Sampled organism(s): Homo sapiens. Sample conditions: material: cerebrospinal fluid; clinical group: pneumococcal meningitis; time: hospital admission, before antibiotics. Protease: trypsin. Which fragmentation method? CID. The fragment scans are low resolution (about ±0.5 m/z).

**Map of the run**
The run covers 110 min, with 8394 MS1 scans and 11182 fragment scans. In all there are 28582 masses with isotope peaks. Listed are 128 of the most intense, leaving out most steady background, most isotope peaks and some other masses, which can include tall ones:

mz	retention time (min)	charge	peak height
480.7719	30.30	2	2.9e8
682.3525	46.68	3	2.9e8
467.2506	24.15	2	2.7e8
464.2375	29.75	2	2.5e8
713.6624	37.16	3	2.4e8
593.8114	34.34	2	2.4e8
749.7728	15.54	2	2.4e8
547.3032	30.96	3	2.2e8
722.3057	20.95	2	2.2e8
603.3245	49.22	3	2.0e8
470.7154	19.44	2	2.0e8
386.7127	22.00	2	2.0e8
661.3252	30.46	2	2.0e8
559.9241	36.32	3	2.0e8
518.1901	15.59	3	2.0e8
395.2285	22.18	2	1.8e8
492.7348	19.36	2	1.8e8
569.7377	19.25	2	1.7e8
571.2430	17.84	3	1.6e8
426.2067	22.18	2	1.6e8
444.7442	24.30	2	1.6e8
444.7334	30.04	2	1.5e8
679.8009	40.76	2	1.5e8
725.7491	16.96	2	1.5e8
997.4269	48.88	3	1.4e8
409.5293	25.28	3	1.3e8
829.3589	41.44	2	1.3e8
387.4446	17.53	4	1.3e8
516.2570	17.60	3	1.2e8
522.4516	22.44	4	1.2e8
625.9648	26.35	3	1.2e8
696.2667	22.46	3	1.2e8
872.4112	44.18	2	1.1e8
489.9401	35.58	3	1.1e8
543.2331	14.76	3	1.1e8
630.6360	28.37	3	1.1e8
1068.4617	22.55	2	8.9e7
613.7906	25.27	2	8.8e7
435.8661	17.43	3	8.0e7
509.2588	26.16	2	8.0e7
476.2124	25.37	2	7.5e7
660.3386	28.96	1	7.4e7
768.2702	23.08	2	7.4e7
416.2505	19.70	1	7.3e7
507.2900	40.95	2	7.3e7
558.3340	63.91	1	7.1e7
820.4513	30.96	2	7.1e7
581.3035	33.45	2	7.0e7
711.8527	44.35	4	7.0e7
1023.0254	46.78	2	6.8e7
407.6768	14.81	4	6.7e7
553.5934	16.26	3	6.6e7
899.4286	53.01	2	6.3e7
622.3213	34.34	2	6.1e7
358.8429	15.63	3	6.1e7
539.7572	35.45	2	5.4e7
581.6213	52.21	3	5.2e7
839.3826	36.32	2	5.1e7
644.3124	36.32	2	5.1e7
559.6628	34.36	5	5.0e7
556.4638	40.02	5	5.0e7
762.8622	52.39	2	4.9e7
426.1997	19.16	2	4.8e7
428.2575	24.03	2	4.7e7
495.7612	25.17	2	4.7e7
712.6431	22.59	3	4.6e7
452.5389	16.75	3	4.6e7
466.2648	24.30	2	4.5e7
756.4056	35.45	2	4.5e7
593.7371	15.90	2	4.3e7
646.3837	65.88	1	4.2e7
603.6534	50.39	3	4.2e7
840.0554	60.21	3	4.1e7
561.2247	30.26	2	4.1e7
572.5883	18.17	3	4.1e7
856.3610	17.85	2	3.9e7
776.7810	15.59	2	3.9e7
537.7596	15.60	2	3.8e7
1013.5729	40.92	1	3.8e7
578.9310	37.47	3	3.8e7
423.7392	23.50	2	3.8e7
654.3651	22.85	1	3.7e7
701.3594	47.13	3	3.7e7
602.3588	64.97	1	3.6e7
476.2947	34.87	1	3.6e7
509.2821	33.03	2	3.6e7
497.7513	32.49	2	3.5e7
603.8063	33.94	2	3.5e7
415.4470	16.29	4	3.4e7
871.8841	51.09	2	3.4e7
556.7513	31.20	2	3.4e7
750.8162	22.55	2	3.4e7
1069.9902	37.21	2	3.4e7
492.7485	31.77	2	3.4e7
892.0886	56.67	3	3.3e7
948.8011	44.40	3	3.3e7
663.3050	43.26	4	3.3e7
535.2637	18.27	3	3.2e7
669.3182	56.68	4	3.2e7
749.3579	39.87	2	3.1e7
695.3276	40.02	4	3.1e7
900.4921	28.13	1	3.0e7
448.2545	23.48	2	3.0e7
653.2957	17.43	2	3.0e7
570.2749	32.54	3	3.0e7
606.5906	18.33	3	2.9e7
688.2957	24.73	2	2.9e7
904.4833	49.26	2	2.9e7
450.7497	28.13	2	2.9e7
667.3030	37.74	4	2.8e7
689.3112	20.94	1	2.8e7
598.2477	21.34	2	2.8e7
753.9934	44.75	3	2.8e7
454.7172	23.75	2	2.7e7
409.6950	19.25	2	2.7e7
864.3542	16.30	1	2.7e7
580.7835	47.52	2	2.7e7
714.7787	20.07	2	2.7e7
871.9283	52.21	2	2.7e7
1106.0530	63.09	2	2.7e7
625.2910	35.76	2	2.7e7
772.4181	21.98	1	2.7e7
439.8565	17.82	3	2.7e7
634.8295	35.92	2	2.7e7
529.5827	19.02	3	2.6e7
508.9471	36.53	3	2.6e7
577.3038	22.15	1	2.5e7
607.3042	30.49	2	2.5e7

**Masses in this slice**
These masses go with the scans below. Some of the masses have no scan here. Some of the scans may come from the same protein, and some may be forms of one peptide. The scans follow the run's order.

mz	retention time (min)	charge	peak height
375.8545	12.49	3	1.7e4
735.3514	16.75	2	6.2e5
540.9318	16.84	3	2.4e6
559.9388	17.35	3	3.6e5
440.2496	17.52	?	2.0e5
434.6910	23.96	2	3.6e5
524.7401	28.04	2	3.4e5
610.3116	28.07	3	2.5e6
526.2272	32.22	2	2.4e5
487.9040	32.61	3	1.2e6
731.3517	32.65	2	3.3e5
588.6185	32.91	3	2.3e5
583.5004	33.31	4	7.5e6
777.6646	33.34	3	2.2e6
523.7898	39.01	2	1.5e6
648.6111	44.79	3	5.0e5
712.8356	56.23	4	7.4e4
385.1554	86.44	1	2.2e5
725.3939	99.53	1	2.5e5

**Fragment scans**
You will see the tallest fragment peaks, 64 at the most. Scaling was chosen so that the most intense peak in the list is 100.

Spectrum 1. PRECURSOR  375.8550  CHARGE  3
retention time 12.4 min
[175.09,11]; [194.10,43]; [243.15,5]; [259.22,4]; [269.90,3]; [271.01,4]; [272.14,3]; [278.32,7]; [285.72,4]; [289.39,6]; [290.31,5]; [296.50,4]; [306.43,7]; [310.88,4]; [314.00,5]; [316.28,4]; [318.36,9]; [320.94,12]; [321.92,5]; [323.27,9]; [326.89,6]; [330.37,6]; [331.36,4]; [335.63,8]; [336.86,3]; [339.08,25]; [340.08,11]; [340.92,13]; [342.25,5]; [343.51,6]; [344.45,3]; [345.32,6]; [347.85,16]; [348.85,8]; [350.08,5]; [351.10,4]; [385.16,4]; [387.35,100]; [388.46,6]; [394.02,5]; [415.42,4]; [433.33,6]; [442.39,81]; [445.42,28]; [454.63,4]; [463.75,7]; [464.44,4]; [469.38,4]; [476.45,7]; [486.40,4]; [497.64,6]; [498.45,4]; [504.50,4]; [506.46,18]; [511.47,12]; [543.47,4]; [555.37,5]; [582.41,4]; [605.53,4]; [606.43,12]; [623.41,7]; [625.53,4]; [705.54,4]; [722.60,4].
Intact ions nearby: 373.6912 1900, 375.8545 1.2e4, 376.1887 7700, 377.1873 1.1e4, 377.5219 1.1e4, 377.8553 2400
Possible peptides: {"NQRPSGVPDR": "98%"}
From: Immunoglobulin lambda variable 1-44 (IGLV1-44, P01699) (or a close relative)
Labelled peaks:
mz,ion
175.09,y1
194.10,y3 2+
243.15,b2
320.94,b6 2+
387.35,y3
388.46,y3 13C
442.39,y8 2+
486.40,y4
506.46,y9 2+

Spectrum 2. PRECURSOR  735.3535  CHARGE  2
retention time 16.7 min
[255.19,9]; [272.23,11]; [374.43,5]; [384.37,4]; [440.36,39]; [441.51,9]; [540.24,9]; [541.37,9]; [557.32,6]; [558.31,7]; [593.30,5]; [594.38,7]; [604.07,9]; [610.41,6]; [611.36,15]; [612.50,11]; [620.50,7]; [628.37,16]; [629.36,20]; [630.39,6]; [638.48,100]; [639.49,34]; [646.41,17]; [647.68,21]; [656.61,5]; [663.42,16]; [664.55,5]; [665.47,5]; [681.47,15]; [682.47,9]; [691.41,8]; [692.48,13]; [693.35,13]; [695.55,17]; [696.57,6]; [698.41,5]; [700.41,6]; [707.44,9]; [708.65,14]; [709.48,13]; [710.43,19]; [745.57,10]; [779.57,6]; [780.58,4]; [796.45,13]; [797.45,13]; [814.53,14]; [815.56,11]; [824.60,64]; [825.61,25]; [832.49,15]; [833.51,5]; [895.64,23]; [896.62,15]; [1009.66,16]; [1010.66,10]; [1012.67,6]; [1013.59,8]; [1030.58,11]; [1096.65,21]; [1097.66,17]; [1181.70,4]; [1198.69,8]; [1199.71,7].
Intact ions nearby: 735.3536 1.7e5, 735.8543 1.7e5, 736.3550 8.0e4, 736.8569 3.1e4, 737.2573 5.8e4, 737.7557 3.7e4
Possible peptides: {"TGSQSNAVSPTPAPR": "99%"}
From: Complement C4-B (C4B, P0C0L5) (or a close relative)
Labelled peaks:
mz,ion
255.19,y2-NH3
272.23,y2
374.43,b4
440.36,y4
441.51,y4 13C
541.37,y5
557.32,b6-H2O
558.31,b6-NH3
604.07,y12-H2O 2+
620.50,y6-H2O
628.37,b7-H2O
629.36,b7-NH3
630.39,b7-NH3 13C
638.48,y6
639.49,y6 13C
646.41,b7
656.61,y13 2+
707.44,y7-H2O
745.57,b8
814.53,b9-H2O
824.60,y8
825.61,y8 13C
832.49,b9
833.51,b9 13C
895.64,y9
896.62,y9 13C
1009.66,y10
1010.66,y10 13C
1012.67,b11-H2O
1013.59,b11-NH3
1030.58,b11
1096.65,y11
1097.66,y11 13C
1181.70,b13-NH3
1198.69,b13
1199.71,b13 13C

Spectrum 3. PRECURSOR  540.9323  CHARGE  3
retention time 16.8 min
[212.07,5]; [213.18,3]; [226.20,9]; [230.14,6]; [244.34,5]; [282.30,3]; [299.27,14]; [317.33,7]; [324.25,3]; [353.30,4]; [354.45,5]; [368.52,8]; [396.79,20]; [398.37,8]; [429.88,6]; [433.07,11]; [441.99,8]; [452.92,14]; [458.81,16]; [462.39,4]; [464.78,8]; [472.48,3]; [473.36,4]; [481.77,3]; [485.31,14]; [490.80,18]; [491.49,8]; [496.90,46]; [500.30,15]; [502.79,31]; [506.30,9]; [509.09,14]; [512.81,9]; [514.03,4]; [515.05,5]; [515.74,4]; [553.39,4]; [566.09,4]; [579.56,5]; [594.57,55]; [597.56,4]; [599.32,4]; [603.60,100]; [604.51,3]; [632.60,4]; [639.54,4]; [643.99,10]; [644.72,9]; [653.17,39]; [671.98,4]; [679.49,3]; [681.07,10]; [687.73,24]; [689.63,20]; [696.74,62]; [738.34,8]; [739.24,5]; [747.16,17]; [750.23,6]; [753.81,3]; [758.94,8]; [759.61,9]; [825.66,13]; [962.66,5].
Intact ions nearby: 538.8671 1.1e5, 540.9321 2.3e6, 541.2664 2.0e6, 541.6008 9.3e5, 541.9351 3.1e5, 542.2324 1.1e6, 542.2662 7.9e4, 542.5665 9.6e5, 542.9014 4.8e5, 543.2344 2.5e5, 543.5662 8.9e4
Possible peptides: {"DNSVHWERPQKPK": "99%"}
From: Alpha-2-macroglobulin (A2M, P01023)
Labelled peaks:
mz,ion
212.07,b2-H2O
226.20,y2-H2O
230.14,b2
244.34,y2
299.27,y5 2+ or b3-H2O
441.99,y7 2+
500.30,y4
502.79,y12 3+
512.81,b8 2+
594.57,y9-H2O 2+
597.56,y5
603.60,y9 2+
643.99,y10-H2O 2+
653.17,y10 2+
689.63,b11 2+
696.74,y11 2+
738.34,b12 2+

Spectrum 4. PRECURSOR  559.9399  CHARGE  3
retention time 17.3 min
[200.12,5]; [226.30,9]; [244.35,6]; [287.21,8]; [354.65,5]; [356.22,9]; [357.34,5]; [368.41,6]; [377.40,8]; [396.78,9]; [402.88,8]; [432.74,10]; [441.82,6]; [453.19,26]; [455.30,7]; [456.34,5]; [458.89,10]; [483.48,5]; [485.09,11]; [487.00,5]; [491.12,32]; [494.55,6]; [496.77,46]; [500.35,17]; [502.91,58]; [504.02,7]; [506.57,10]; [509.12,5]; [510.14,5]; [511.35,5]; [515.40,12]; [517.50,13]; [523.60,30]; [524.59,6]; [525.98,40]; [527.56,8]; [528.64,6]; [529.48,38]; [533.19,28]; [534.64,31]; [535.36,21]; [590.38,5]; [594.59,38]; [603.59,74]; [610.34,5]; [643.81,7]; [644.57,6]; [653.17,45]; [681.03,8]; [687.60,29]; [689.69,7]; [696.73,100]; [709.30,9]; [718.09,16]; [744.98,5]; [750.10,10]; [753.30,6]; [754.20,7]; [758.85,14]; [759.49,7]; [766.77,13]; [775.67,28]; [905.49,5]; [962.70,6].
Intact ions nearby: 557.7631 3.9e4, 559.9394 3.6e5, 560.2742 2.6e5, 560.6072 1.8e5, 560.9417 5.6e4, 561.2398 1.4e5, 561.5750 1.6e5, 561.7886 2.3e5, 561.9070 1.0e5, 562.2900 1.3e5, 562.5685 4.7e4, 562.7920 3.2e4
Relative to scan 3, this peptide measures about 57.02 Da heavier. Recurring here: scan 3's y2, y4, y7 2+, y9 2+, y10 2+, y11 2+ and y12 3+. Shifted by that mass, divided by the ion's charge: that scan's b2 to 287.21, b11 2+ to 718.09, b12 2+ to 766.77.
Possible peptides: {"(cam)-DNSVHWERPQKPK": "55%", "D(cam)NSVHWERPQKPK": "15%", "none of these": "30%"}
The doubt is over which residue is modified.
From: Alpha-2-macroglobulin (A2M, P01023), if the peptide is right
Labelled peaks (first sequence):
mz,ion
226.30,y2-H2O
244.35,y2
287.21,b2
356.22,b3-H2O
377.40,y6 2+
402.88,y9 3+
432.74,y7-H2O 2+
441.82,y7 2+
500.35,y4
502.91,y12 3+
534.64,y8 2+
603.59,y9 2+
610.34,b5
653.17,y10 2+
687.60,y11-H2O 2+
696.73,y11 2+
709.30,b11-NH3 2+ or b11-H2O 2+
718.09,b11 2+
766.77,b12 2+

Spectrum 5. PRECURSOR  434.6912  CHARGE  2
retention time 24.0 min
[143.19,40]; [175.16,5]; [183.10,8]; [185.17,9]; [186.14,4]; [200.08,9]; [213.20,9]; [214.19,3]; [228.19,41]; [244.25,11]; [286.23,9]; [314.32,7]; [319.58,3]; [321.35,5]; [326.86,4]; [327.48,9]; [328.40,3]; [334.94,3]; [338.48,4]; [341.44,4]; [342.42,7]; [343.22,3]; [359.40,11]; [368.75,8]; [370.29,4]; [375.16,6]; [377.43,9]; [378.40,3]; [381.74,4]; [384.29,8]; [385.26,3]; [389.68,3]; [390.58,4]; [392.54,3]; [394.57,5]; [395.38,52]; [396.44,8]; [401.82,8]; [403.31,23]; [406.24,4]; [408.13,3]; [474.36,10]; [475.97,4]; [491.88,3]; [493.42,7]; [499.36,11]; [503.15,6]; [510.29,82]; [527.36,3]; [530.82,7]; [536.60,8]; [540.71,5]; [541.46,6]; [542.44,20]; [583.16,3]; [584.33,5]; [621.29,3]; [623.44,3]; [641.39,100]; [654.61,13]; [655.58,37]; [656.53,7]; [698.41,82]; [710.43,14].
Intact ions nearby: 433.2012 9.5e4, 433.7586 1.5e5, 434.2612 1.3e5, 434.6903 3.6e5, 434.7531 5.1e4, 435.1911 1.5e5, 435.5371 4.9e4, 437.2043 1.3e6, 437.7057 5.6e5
Possible peptides: unassigned

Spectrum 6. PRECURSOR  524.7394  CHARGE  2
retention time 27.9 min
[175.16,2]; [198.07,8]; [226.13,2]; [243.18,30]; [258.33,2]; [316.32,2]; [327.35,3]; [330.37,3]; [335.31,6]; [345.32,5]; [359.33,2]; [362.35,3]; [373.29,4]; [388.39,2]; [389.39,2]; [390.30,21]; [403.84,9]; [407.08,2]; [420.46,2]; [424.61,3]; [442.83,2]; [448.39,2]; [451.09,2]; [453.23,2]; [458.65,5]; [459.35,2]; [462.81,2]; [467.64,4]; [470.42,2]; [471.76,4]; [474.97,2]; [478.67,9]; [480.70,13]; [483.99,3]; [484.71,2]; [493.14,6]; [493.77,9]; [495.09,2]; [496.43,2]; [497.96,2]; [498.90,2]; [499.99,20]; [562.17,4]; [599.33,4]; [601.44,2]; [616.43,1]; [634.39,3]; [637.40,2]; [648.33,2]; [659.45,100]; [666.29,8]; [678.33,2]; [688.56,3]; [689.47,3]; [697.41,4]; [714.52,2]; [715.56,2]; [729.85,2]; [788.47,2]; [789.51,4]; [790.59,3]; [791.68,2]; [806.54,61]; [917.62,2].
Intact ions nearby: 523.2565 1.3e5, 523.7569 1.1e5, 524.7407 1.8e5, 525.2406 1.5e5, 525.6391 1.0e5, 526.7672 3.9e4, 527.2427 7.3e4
Possible peptides: {"(cam)-GQFPNLC(cam)R": "65%", "none of these": "35%"}
From: Lactotransferrin (LTF, P02788), if the peptide is right
Labelled peaks:
mz,ion
226.13,b2-NH3
243.18,b2
330.37,y5 2+
335.31,y2
362.35,a3
373.29,b3-NH3
390.30,b3
403.84,y6 2+
448.39,y3
659.45,y5
697.41,b6-NH3
789.51,y6-NH3
806.54,y6

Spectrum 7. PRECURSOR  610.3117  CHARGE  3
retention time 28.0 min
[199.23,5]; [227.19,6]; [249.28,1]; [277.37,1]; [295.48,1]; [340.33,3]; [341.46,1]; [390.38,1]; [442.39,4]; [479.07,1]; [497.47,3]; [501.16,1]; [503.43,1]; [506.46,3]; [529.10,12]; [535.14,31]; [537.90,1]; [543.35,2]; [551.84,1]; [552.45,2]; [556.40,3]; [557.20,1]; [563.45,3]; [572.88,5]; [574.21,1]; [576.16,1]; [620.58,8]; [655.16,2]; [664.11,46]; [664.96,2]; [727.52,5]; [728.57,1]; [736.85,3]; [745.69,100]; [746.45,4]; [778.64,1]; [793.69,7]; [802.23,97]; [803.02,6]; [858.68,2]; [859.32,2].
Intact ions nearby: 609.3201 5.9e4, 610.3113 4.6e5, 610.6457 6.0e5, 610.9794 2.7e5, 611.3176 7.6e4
Possible peptides: {"LLIYSNNQRPSGVPDR": "99%"}
From: Immunoglobulin lambda variable 1-44 (IGLV1-44, P01699) (or a close relative)
Labelled peaks:
mz,ion
199.23,a2
227.19,b2
340.33,b3
442.39,y8 2+
506.46,y9 2+
529.10,y14-H2O 3+
535.14,y14 3+
543.35,y5
563.45,y10 2+
572.88,y15 3+
620.58,y11 2+
664.11,y12 2+
727.52,y7
728.57,y7 13C
745.69,y13 2+
802.23,y14 2+
858.68,y15 2+

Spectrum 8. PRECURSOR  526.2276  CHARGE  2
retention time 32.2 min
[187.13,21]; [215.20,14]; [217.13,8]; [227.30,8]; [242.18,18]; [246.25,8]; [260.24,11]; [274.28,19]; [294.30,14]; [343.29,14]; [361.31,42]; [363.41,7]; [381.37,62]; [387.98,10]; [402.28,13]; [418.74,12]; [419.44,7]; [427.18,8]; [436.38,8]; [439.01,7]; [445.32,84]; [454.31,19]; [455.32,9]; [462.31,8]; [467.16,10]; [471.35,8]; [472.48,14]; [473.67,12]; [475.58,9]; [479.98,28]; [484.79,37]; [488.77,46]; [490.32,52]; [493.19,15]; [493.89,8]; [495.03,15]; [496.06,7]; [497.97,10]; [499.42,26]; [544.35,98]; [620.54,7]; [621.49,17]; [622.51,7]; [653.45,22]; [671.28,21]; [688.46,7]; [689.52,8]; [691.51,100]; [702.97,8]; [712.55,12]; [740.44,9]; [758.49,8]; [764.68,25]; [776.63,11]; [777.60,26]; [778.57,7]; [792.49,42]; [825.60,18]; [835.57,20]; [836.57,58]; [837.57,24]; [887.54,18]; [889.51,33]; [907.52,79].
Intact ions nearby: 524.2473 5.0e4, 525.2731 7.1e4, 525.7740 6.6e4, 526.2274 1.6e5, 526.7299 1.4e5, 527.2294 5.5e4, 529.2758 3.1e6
Possible peptides: {"GSDTFYSFK": "99%"}
From: Kininogen-1 (KNG1, P01042)
Labelled peaks:
mz,ion
242.18,b3-H2O
260.24,b3
294.30,y2
343.29,b4-H2O
361.31,b4
363.41,y3-H2O
381.37,y3
454.31,y7 2+
490.32,b5-H2O
497.97,y8 2+
544.35,y4
653.45,b6-H2O
671.28,b6
691.51,y5
740.44,b7-H2O
758.49,b7
792.49,y6
887.54,b8-H2O
907.52,y7

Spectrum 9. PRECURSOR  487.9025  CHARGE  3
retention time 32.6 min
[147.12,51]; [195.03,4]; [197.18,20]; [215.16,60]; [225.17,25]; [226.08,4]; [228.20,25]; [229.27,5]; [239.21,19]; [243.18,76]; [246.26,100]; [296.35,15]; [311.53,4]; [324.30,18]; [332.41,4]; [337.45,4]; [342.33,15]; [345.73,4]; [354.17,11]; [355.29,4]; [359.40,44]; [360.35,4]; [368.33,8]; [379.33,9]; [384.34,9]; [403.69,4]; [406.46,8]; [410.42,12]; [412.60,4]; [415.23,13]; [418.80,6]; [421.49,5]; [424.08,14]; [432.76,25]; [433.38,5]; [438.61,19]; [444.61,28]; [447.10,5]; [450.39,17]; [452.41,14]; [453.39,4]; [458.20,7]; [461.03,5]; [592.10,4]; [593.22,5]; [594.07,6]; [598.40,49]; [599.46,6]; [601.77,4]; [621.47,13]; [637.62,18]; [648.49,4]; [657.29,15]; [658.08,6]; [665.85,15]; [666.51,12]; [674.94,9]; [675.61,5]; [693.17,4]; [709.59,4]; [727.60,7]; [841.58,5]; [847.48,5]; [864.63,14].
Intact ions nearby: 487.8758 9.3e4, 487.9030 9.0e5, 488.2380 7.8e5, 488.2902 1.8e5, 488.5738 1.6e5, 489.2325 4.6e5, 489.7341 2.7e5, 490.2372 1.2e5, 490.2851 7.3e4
Possible peptides: {"LQHLENELTHDI": "99%"}
From: Alpha-1-antitrypsin (SERPINA1, P01009)
Labelled peaks:
mz,ion
225.17,b2-NH3
243.18,y4 2+
359.40,b6-H2O 2+
368.33,b6 2+
379.33,b3
384.34,y3
421.49,y7 2+
432.76,b7 2+
444.61,b11 3+ or y11-H2O 3+
450.39,y11 3+
598.40,y5
599.46,y5 13C
621.47,b5
665.85,b11 2+ or y11-H2O 2+
674.94,y11 2+
727.60,y6
841.58,y7
864.63,b7

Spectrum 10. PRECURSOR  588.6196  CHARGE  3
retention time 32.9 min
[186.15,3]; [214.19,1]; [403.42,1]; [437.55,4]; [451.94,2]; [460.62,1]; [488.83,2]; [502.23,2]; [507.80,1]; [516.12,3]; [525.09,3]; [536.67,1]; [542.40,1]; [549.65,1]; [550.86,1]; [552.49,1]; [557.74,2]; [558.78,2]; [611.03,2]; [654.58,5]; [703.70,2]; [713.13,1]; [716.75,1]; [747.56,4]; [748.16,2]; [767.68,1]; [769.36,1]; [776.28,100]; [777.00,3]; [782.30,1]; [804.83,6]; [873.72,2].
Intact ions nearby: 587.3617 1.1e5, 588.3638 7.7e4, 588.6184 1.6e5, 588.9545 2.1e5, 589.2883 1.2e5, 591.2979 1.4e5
Possible peptides: {"(cam)-GVGWSHPLPQC(cam)EIVK": "65%", "none of these": "35%"}
From: C4b-binding protein alpha chain (C4BPA, P04003), if the peptide is right
Labelled peaks:
mz,ion
186.15,a2
654.58,y11 2+
747.56,y12 2+
776.28,y6 or y13 2+

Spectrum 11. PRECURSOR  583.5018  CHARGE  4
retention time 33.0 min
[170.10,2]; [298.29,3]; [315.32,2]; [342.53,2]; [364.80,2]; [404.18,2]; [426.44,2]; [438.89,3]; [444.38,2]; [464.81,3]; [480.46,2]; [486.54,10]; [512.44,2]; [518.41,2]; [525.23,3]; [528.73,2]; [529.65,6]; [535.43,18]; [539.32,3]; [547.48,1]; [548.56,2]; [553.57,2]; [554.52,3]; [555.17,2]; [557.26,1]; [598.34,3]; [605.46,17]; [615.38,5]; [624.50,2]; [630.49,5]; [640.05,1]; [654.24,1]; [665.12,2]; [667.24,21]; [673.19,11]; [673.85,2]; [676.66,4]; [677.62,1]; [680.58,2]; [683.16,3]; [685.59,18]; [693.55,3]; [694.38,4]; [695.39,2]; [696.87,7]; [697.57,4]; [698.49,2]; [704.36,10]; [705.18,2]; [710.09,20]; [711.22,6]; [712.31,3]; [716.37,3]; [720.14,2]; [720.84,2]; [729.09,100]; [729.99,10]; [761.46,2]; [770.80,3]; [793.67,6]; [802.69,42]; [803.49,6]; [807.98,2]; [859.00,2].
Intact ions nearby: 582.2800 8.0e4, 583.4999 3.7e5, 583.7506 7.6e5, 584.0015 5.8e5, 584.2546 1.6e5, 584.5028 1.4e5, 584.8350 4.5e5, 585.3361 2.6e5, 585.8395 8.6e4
Possible peptides: {"WQQ(deam)GNIFSC(cam)SVM(ox)HEALHNR": "50%", "WQQGN(deam)IFSC(cam)SVM(ox)HEALHNR": "35%", "WQ(deam)QGNIFSC(cam)SVM(ox)HEALHNR": "10%"}
The doubt is over which residue is modified.
From: Immunoglobulin heavy constant gamma 3 (IGHG3, P01860)
Labelled peaks (first sequence):
mz,ion
315.32,b2
486.54,y12 3+
535.43,y13 3+
539.32,y4
605.46,y10 2+ or b10 2+
615.38,b5
667.24,y17-H2O 3+
673.19,y17 3+
685.59,y11 2+
729.09,y12 2+
802.69,y13 2+
859.00,y14 2+

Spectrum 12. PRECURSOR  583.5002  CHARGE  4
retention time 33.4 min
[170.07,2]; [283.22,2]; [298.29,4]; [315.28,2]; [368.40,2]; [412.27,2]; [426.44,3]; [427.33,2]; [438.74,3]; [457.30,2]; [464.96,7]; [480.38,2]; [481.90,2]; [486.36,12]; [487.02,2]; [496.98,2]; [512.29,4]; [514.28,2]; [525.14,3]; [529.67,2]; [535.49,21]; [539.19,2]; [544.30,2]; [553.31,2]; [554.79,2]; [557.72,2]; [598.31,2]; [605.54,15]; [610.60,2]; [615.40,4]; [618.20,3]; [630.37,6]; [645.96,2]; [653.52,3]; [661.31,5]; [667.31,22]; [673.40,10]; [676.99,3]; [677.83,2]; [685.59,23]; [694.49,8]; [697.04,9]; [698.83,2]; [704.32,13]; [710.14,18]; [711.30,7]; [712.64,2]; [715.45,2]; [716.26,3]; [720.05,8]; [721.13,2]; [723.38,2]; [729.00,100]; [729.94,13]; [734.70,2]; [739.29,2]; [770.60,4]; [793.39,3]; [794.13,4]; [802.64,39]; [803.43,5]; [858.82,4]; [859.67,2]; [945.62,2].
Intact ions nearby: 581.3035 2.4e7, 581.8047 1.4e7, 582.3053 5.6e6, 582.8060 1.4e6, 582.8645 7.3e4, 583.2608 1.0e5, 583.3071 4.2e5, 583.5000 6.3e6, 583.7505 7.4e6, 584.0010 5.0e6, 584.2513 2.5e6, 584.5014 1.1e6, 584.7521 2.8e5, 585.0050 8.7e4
Possible peptides: {"WQQ(deam)GNIFSC(cam)SVM(ox)HEALHNR": "55%", "WQQGN(deam)IFSC(cam)SVM(ox)HEALHNR": "40%"}
The doubt is over which residue is modified.
From: Immunoglobulin heavy constant gamma 3 (IGHG3, P01860)
Labelled peaks (first sequence):
mz,ion
486.36,y12 3+
535.49,y13 3+
605.54,y10 2+ or b10 2+
615.40,b5
667.31,y17-H2O 3+ or y17-NH3 3+
673.40,y17 3+
685.59,y11 2+
729.00,y12 2+
739.29,y6
802.64,y13 2+
858.82,y14 2+

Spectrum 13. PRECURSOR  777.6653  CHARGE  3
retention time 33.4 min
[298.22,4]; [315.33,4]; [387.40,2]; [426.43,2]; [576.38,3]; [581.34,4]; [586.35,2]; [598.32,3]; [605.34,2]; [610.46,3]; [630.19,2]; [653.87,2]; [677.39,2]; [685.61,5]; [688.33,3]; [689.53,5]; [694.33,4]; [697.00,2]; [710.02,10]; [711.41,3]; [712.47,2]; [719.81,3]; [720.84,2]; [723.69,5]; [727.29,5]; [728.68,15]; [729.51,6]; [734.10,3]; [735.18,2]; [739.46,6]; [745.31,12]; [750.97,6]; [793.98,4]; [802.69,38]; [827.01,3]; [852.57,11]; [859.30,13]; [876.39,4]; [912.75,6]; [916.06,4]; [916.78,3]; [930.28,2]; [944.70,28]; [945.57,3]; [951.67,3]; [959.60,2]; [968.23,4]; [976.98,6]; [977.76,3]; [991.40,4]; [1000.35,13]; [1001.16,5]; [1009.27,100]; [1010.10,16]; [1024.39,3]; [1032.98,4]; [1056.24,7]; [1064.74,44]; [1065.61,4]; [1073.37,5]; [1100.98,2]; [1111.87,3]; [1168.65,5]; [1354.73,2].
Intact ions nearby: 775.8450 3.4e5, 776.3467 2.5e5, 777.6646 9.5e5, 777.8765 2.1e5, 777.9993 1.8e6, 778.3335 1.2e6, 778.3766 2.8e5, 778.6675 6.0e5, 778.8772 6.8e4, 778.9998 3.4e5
Possible peptides: {"WQQ(deam)GNIFSC(cam)SVM(ox)HEALHNR": "45%", "WQQGN(deam)IFSC(cam)SVM(ox)HEALHNR": "35%", "none of these": "20%"}
The doubt is over which residue is modified.
From: Immunoglobulin heavy constant gamma 3 (IGHG3, P01860)
Labelled peaks (first sequence):
mz,ion
315.33,b2
598.32,b5-NH3
610.46,y5
710.02,y18-H2O 3+ or y18-NH3 3+
728.68,y12 2+ or b12 2+
739.46,y6
802.69,y13 2+
852.57,b14-H2O 2+
859.30,y14 2+ or y7-NH3
876.39,y7
916.06,y15 2+
944.70,y16 2+ or b16-H2O 2+
1000.35,y17-H2O 2+ or y17-NH3 2+
1009.27,y17 2+

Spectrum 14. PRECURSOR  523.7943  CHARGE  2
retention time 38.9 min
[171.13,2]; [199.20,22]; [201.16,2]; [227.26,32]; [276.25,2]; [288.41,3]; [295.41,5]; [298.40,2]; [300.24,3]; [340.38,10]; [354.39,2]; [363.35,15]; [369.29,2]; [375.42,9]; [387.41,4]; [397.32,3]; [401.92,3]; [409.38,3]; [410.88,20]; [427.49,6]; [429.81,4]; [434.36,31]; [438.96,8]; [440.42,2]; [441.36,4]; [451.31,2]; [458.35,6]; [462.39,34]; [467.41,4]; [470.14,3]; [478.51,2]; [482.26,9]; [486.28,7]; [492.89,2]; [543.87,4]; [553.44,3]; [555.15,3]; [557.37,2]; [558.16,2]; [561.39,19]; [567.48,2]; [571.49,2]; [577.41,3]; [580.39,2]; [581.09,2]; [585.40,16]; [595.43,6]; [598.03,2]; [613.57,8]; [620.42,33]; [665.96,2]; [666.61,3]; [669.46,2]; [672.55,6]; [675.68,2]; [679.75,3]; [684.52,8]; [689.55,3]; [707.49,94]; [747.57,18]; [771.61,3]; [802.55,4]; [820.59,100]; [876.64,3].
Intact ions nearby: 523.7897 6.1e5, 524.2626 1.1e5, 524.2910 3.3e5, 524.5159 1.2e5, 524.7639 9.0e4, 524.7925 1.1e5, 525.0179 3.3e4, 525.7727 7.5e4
Possible peptides: {"LLMKADSLR": "99%"}
From: PH domain leucine-rich repeat-containing protein phosphatase 1 (PHLPP1, O60346)
Labelled peaks:
mz,ion
199.20,a2
227.26,b2
288.41,y2
340.38,b3-H2O
375.42,y3
410.88,y7 2+
467.41,y8 2+
486.28,b4
557.37,b5
561.39,y5
689.55,y6
802.55,y7-H2O
820.59,y7

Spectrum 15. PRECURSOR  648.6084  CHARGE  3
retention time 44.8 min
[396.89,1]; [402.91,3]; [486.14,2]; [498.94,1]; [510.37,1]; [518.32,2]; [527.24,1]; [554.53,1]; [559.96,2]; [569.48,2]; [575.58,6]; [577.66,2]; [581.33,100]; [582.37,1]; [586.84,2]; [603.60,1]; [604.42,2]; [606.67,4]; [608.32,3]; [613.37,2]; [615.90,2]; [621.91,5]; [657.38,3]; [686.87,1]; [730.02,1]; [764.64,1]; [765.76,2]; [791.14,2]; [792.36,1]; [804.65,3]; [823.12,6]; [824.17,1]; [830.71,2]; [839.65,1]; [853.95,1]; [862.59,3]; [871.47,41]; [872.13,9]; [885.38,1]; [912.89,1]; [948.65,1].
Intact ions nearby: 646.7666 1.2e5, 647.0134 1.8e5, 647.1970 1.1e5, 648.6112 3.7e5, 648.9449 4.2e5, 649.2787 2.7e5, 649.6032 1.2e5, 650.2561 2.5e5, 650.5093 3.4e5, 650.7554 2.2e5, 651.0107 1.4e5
Possible peptides: {"TTPPMLDSDGSFFLYSK + a potassium ion in place of a proton (+37.956 Da) (site open)": "90%"}
From: Immunoglobulin heavy constant gamma 3 (IGHG3, P01860) (or a close relative)
Labelled peaks:
mz,ion
402.91,y6 2+
657.38,y5
804.65,y6
823.12,y14 2+
862.59,y15-H2O 2+
871.47,y15 2+

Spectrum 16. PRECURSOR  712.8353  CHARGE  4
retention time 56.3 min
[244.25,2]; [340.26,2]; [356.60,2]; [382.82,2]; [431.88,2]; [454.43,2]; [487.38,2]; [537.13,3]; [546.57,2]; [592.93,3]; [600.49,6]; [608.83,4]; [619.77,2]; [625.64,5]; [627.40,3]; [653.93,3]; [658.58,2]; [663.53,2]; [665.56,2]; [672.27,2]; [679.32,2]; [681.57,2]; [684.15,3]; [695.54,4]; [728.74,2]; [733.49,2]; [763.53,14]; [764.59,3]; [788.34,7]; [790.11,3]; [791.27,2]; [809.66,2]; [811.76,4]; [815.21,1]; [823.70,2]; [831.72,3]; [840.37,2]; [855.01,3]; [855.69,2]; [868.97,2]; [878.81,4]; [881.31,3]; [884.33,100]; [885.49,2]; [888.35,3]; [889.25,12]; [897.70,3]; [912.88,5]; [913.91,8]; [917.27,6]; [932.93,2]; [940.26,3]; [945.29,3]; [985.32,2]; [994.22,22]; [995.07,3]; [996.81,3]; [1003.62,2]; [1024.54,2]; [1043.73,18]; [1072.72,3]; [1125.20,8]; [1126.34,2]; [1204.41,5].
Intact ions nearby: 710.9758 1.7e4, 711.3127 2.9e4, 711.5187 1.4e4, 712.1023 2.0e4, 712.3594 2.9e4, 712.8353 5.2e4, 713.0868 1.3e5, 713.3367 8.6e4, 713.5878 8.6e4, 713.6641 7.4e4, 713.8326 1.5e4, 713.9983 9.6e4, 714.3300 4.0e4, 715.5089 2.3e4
Possible peptides: {"VVSMDENFHPLNELIPLVYIQDPK and a calcium ion in place of two protons (+37.947 Da), position not fixed by the fragments": "90%"}
From: Alpha-2-macroglobulin (A2M, P01023)
Labelled peaks:
mz,ion
600.49,y5
733.49,y12 2+
763.53,y6
764.59,y6 13C
884.33,y22 3+
889.25,b15 2+
994.22,b17 2+
1043.73,b18 2+
1072.72,y9
1125.20,b19 2+

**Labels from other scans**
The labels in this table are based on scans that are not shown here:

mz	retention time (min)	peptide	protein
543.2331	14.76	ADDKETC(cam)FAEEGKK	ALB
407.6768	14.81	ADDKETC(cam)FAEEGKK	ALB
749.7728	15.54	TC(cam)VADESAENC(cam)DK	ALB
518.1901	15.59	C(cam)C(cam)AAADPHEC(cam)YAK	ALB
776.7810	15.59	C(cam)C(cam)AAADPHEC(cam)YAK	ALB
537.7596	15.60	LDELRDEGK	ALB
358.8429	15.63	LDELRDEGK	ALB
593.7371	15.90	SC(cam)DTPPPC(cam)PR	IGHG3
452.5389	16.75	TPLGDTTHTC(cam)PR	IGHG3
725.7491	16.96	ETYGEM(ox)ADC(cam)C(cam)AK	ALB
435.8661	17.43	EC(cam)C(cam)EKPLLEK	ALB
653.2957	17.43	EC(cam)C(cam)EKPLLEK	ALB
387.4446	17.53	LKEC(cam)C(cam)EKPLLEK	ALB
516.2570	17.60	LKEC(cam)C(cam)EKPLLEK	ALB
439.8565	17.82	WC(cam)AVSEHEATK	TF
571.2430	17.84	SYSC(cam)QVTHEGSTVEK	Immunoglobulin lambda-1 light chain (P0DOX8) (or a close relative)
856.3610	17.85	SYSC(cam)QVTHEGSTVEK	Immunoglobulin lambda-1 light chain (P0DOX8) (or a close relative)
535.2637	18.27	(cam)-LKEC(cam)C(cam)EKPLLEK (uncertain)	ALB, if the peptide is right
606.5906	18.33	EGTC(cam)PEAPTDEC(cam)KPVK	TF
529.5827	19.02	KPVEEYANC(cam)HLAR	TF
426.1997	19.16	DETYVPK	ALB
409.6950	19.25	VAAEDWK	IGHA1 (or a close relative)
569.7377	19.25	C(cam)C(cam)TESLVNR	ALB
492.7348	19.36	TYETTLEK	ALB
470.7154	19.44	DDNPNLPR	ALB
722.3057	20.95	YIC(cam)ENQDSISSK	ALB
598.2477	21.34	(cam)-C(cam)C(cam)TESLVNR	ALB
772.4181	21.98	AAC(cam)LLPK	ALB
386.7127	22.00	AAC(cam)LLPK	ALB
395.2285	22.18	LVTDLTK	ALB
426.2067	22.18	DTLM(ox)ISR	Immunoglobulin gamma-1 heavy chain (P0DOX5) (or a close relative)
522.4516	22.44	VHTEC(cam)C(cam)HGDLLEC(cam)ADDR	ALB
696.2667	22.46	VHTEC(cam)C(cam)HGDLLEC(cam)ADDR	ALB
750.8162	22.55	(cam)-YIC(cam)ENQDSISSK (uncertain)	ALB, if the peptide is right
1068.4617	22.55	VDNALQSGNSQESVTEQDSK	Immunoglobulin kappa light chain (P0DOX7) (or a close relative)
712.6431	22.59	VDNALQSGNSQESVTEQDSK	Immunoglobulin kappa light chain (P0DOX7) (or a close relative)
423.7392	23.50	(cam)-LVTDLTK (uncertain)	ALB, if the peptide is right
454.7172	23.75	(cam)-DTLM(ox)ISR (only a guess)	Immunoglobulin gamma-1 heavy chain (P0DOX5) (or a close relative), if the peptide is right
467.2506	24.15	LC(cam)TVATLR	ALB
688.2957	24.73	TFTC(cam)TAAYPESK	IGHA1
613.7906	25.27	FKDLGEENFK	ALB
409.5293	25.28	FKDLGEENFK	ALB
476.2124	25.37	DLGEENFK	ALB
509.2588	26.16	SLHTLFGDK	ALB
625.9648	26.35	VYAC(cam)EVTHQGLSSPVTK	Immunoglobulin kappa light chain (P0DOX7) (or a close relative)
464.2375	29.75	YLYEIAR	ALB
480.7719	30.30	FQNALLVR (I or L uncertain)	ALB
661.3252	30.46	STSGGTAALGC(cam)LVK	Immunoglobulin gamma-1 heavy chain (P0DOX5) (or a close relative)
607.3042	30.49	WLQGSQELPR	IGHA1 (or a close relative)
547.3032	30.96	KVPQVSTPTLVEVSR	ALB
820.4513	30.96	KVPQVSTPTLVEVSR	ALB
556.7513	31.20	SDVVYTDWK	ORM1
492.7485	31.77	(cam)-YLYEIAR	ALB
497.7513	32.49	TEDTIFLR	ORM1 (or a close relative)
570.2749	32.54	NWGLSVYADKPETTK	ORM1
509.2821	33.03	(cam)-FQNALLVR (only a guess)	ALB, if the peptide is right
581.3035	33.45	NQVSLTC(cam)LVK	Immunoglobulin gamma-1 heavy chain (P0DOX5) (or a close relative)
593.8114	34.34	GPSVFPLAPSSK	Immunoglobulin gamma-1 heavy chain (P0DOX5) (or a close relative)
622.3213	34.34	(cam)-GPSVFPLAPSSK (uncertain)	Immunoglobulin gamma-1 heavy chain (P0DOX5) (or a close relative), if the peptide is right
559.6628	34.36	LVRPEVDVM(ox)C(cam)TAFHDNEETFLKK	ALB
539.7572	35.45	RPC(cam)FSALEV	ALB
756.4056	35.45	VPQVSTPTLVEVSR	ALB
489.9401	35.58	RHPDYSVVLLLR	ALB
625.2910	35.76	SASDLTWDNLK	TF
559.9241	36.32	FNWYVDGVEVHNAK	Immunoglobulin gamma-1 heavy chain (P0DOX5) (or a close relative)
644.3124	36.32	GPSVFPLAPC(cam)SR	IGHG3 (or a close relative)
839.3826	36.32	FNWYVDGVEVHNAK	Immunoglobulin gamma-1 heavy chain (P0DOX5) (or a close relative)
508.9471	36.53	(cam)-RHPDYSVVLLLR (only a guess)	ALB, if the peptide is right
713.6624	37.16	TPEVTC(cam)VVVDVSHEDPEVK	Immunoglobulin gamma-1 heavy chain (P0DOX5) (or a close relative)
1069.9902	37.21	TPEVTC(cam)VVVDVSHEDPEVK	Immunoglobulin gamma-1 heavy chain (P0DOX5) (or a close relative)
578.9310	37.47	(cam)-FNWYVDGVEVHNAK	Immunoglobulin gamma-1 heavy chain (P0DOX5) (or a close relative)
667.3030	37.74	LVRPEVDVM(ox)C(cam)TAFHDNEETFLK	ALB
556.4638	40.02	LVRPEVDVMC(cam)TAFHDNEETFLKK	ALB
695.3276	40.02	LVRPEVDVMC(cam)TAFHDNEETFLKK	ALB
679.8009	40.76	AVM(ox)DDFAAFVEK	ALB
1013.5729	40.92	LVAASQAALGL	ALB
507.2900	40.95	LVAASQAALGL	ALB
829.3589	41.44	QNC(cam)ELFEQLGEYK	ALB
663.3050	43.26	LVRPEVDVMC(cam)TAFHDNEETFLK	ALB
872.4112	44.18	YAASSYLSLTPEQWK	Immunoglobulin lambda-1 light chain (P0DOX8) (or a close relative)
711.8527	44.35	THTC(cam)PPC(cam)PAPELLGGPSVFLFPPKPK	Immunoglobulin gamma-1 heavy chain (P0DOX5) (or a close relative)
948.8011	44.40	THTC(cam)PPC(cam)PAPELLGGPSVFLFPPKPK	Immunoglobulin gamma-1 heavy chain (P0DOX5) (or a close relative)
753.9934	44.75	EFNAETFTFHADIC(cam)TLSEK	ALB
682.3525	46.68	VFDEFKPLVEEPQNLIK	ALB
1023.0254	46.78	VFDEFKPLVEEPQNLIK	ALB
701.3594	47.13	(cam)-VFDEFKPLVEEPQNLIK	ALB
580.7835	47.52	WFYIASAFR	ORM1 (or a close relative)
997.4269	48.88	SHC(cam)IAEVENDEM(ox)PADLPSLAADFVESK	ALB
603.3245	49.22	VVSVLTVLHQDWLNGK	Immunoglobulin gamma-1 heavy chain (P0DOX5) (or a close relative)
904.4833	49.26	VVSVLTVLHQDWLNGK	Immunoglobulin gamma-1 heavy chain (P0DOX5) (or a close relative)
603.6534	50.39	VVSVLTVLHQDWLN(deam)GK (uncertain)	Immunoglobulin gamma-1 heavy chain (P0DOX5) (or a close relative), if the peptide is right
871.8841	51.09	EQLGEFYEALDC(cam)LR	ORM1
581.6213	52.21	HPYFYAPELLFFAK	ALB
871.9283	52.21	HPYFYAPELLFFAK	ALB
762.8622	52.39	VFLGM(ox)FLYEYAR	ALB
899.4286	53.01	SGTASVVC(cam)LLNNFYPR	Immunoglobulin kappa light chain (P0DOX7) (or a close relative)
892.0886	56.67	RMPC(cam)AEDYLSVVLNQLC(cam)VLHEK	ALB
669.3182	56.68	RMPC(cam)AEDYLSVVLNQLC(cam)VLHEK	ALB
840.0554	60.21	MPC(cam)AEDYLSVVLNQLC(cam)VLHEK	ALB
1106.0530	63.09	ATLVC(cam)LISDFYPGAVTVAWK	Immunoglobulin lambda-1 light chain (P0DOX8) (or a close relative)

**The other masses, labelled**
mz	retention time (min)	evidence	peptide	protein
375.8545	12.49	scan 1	NQRPSGVPDR	IGLV1-44 (or a close relative)
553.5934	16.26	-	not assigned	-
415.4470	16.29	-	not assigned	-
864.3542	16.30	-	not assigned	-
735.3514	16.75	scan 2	TGSQSNAVSPTPAPR	C4B (or a close relative)
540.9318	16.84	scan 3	DNSVHWERPQKPK	A2M
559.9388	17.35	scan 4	(cam)-DNSVHWERPQKPK (uncertain)	A2M, if the peptide is right
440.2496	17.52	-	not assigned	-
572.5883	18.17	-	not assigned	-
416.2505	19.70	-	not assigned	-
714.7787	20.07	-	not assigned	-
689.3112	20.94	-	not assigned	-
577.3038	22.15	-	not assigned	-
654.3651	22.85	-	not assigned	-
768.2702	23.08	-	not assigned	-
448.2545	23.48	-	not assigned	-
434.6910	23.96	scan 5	not assigned	-
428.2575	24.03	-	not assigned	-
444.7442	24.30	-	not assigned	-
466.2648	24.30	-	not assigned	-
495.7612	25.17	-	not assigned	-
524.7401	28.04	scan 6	(cam)-GQFPNLC(cam)R (uncertain)	LTF, if the peptide is right
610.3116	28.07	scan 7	LLIYSNNQRPSGVPDR	IGLV1-44 (or a close relative)
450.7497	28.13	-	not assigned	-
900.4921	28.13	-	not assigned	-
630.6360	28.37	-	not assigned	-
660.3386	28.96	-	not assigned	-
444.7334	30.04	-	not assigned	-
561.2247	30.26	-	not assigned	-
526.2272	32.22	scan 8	GSDTFYSFK	KNG1
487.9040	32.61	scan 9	LQHLENELTHDI	SERPINA1
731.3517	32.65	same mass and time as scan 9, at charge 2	LQHLENELTHDI	SERPINA1
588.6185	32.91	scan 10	(cam)-GVGWSHPLPQC(cam)EIVK (uncertain)	C4BPA, if the peptide is right
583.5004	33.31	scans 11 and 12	WQQ(deam)GNIFSC(cam)SVM(ox)HEALHNR (site uncertain)	IGHG3
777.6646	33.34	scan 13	WQQ(deam)GNIFSC(cam)SVM(ox)HEALHNR (site uncertain)	IGHG3
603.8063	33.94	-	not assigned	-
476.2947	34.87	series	probably an ethoxylated polymer, in a series 44.026 Da apart in neutral mass	-
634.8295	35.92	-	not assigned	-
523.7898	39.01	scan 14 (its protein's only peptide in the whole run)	LLMKADSLR	PHLPP1 (rests on one peptide)
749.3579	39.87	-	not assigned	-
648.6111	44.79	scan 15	TTPPMLDSDGSFFLYSK plus a potassium ion in place of a proton (+37.956 Da), site not determined	IGHG3 (or a close relative)
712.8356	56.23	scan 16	VVSMDENFHPLNELIPLVYIQDPK, carrying a calcium ion in place of two protons (+37.947 Da) at an undetermined site	A2M
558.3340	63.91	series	probably an ethoxylated polymer, in a series 44.026 Da apart in neutral mass	-
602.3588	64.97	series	probably an ethoxylated polymer, in a series 44.026 Da apart in neutral mass	-
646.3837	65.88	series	probably an ethoxylated polymer, in a series 44.026 Da apart in neutral mass	-
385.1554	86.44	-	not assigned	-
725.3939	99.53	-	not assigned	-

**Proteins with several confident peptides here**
- Scans 1 and 7: 2 peptides of Immunoglobulin lambda variable 1-44 (IGLV1-44, P01699). These scans cover residues 66-81 of its 117 residues. Each could also come from a close relative.
- Scans 3 and 16: 2 peptides of Alpha-2-macroglobulin (A2M, P01023). These scans cover residues 148-171 and 1178-1190 of its 1474 residues. Scan 4 may belong here too.
- Scans 11, 12, 13 and 15: 2 peptides of Immunoglobulin heavy constant gamma 3 (IGHG3, P01860). These scans cover residues 323-339 and 347-365 of its 446 residues. 1 of the peptides could also come from a close relative.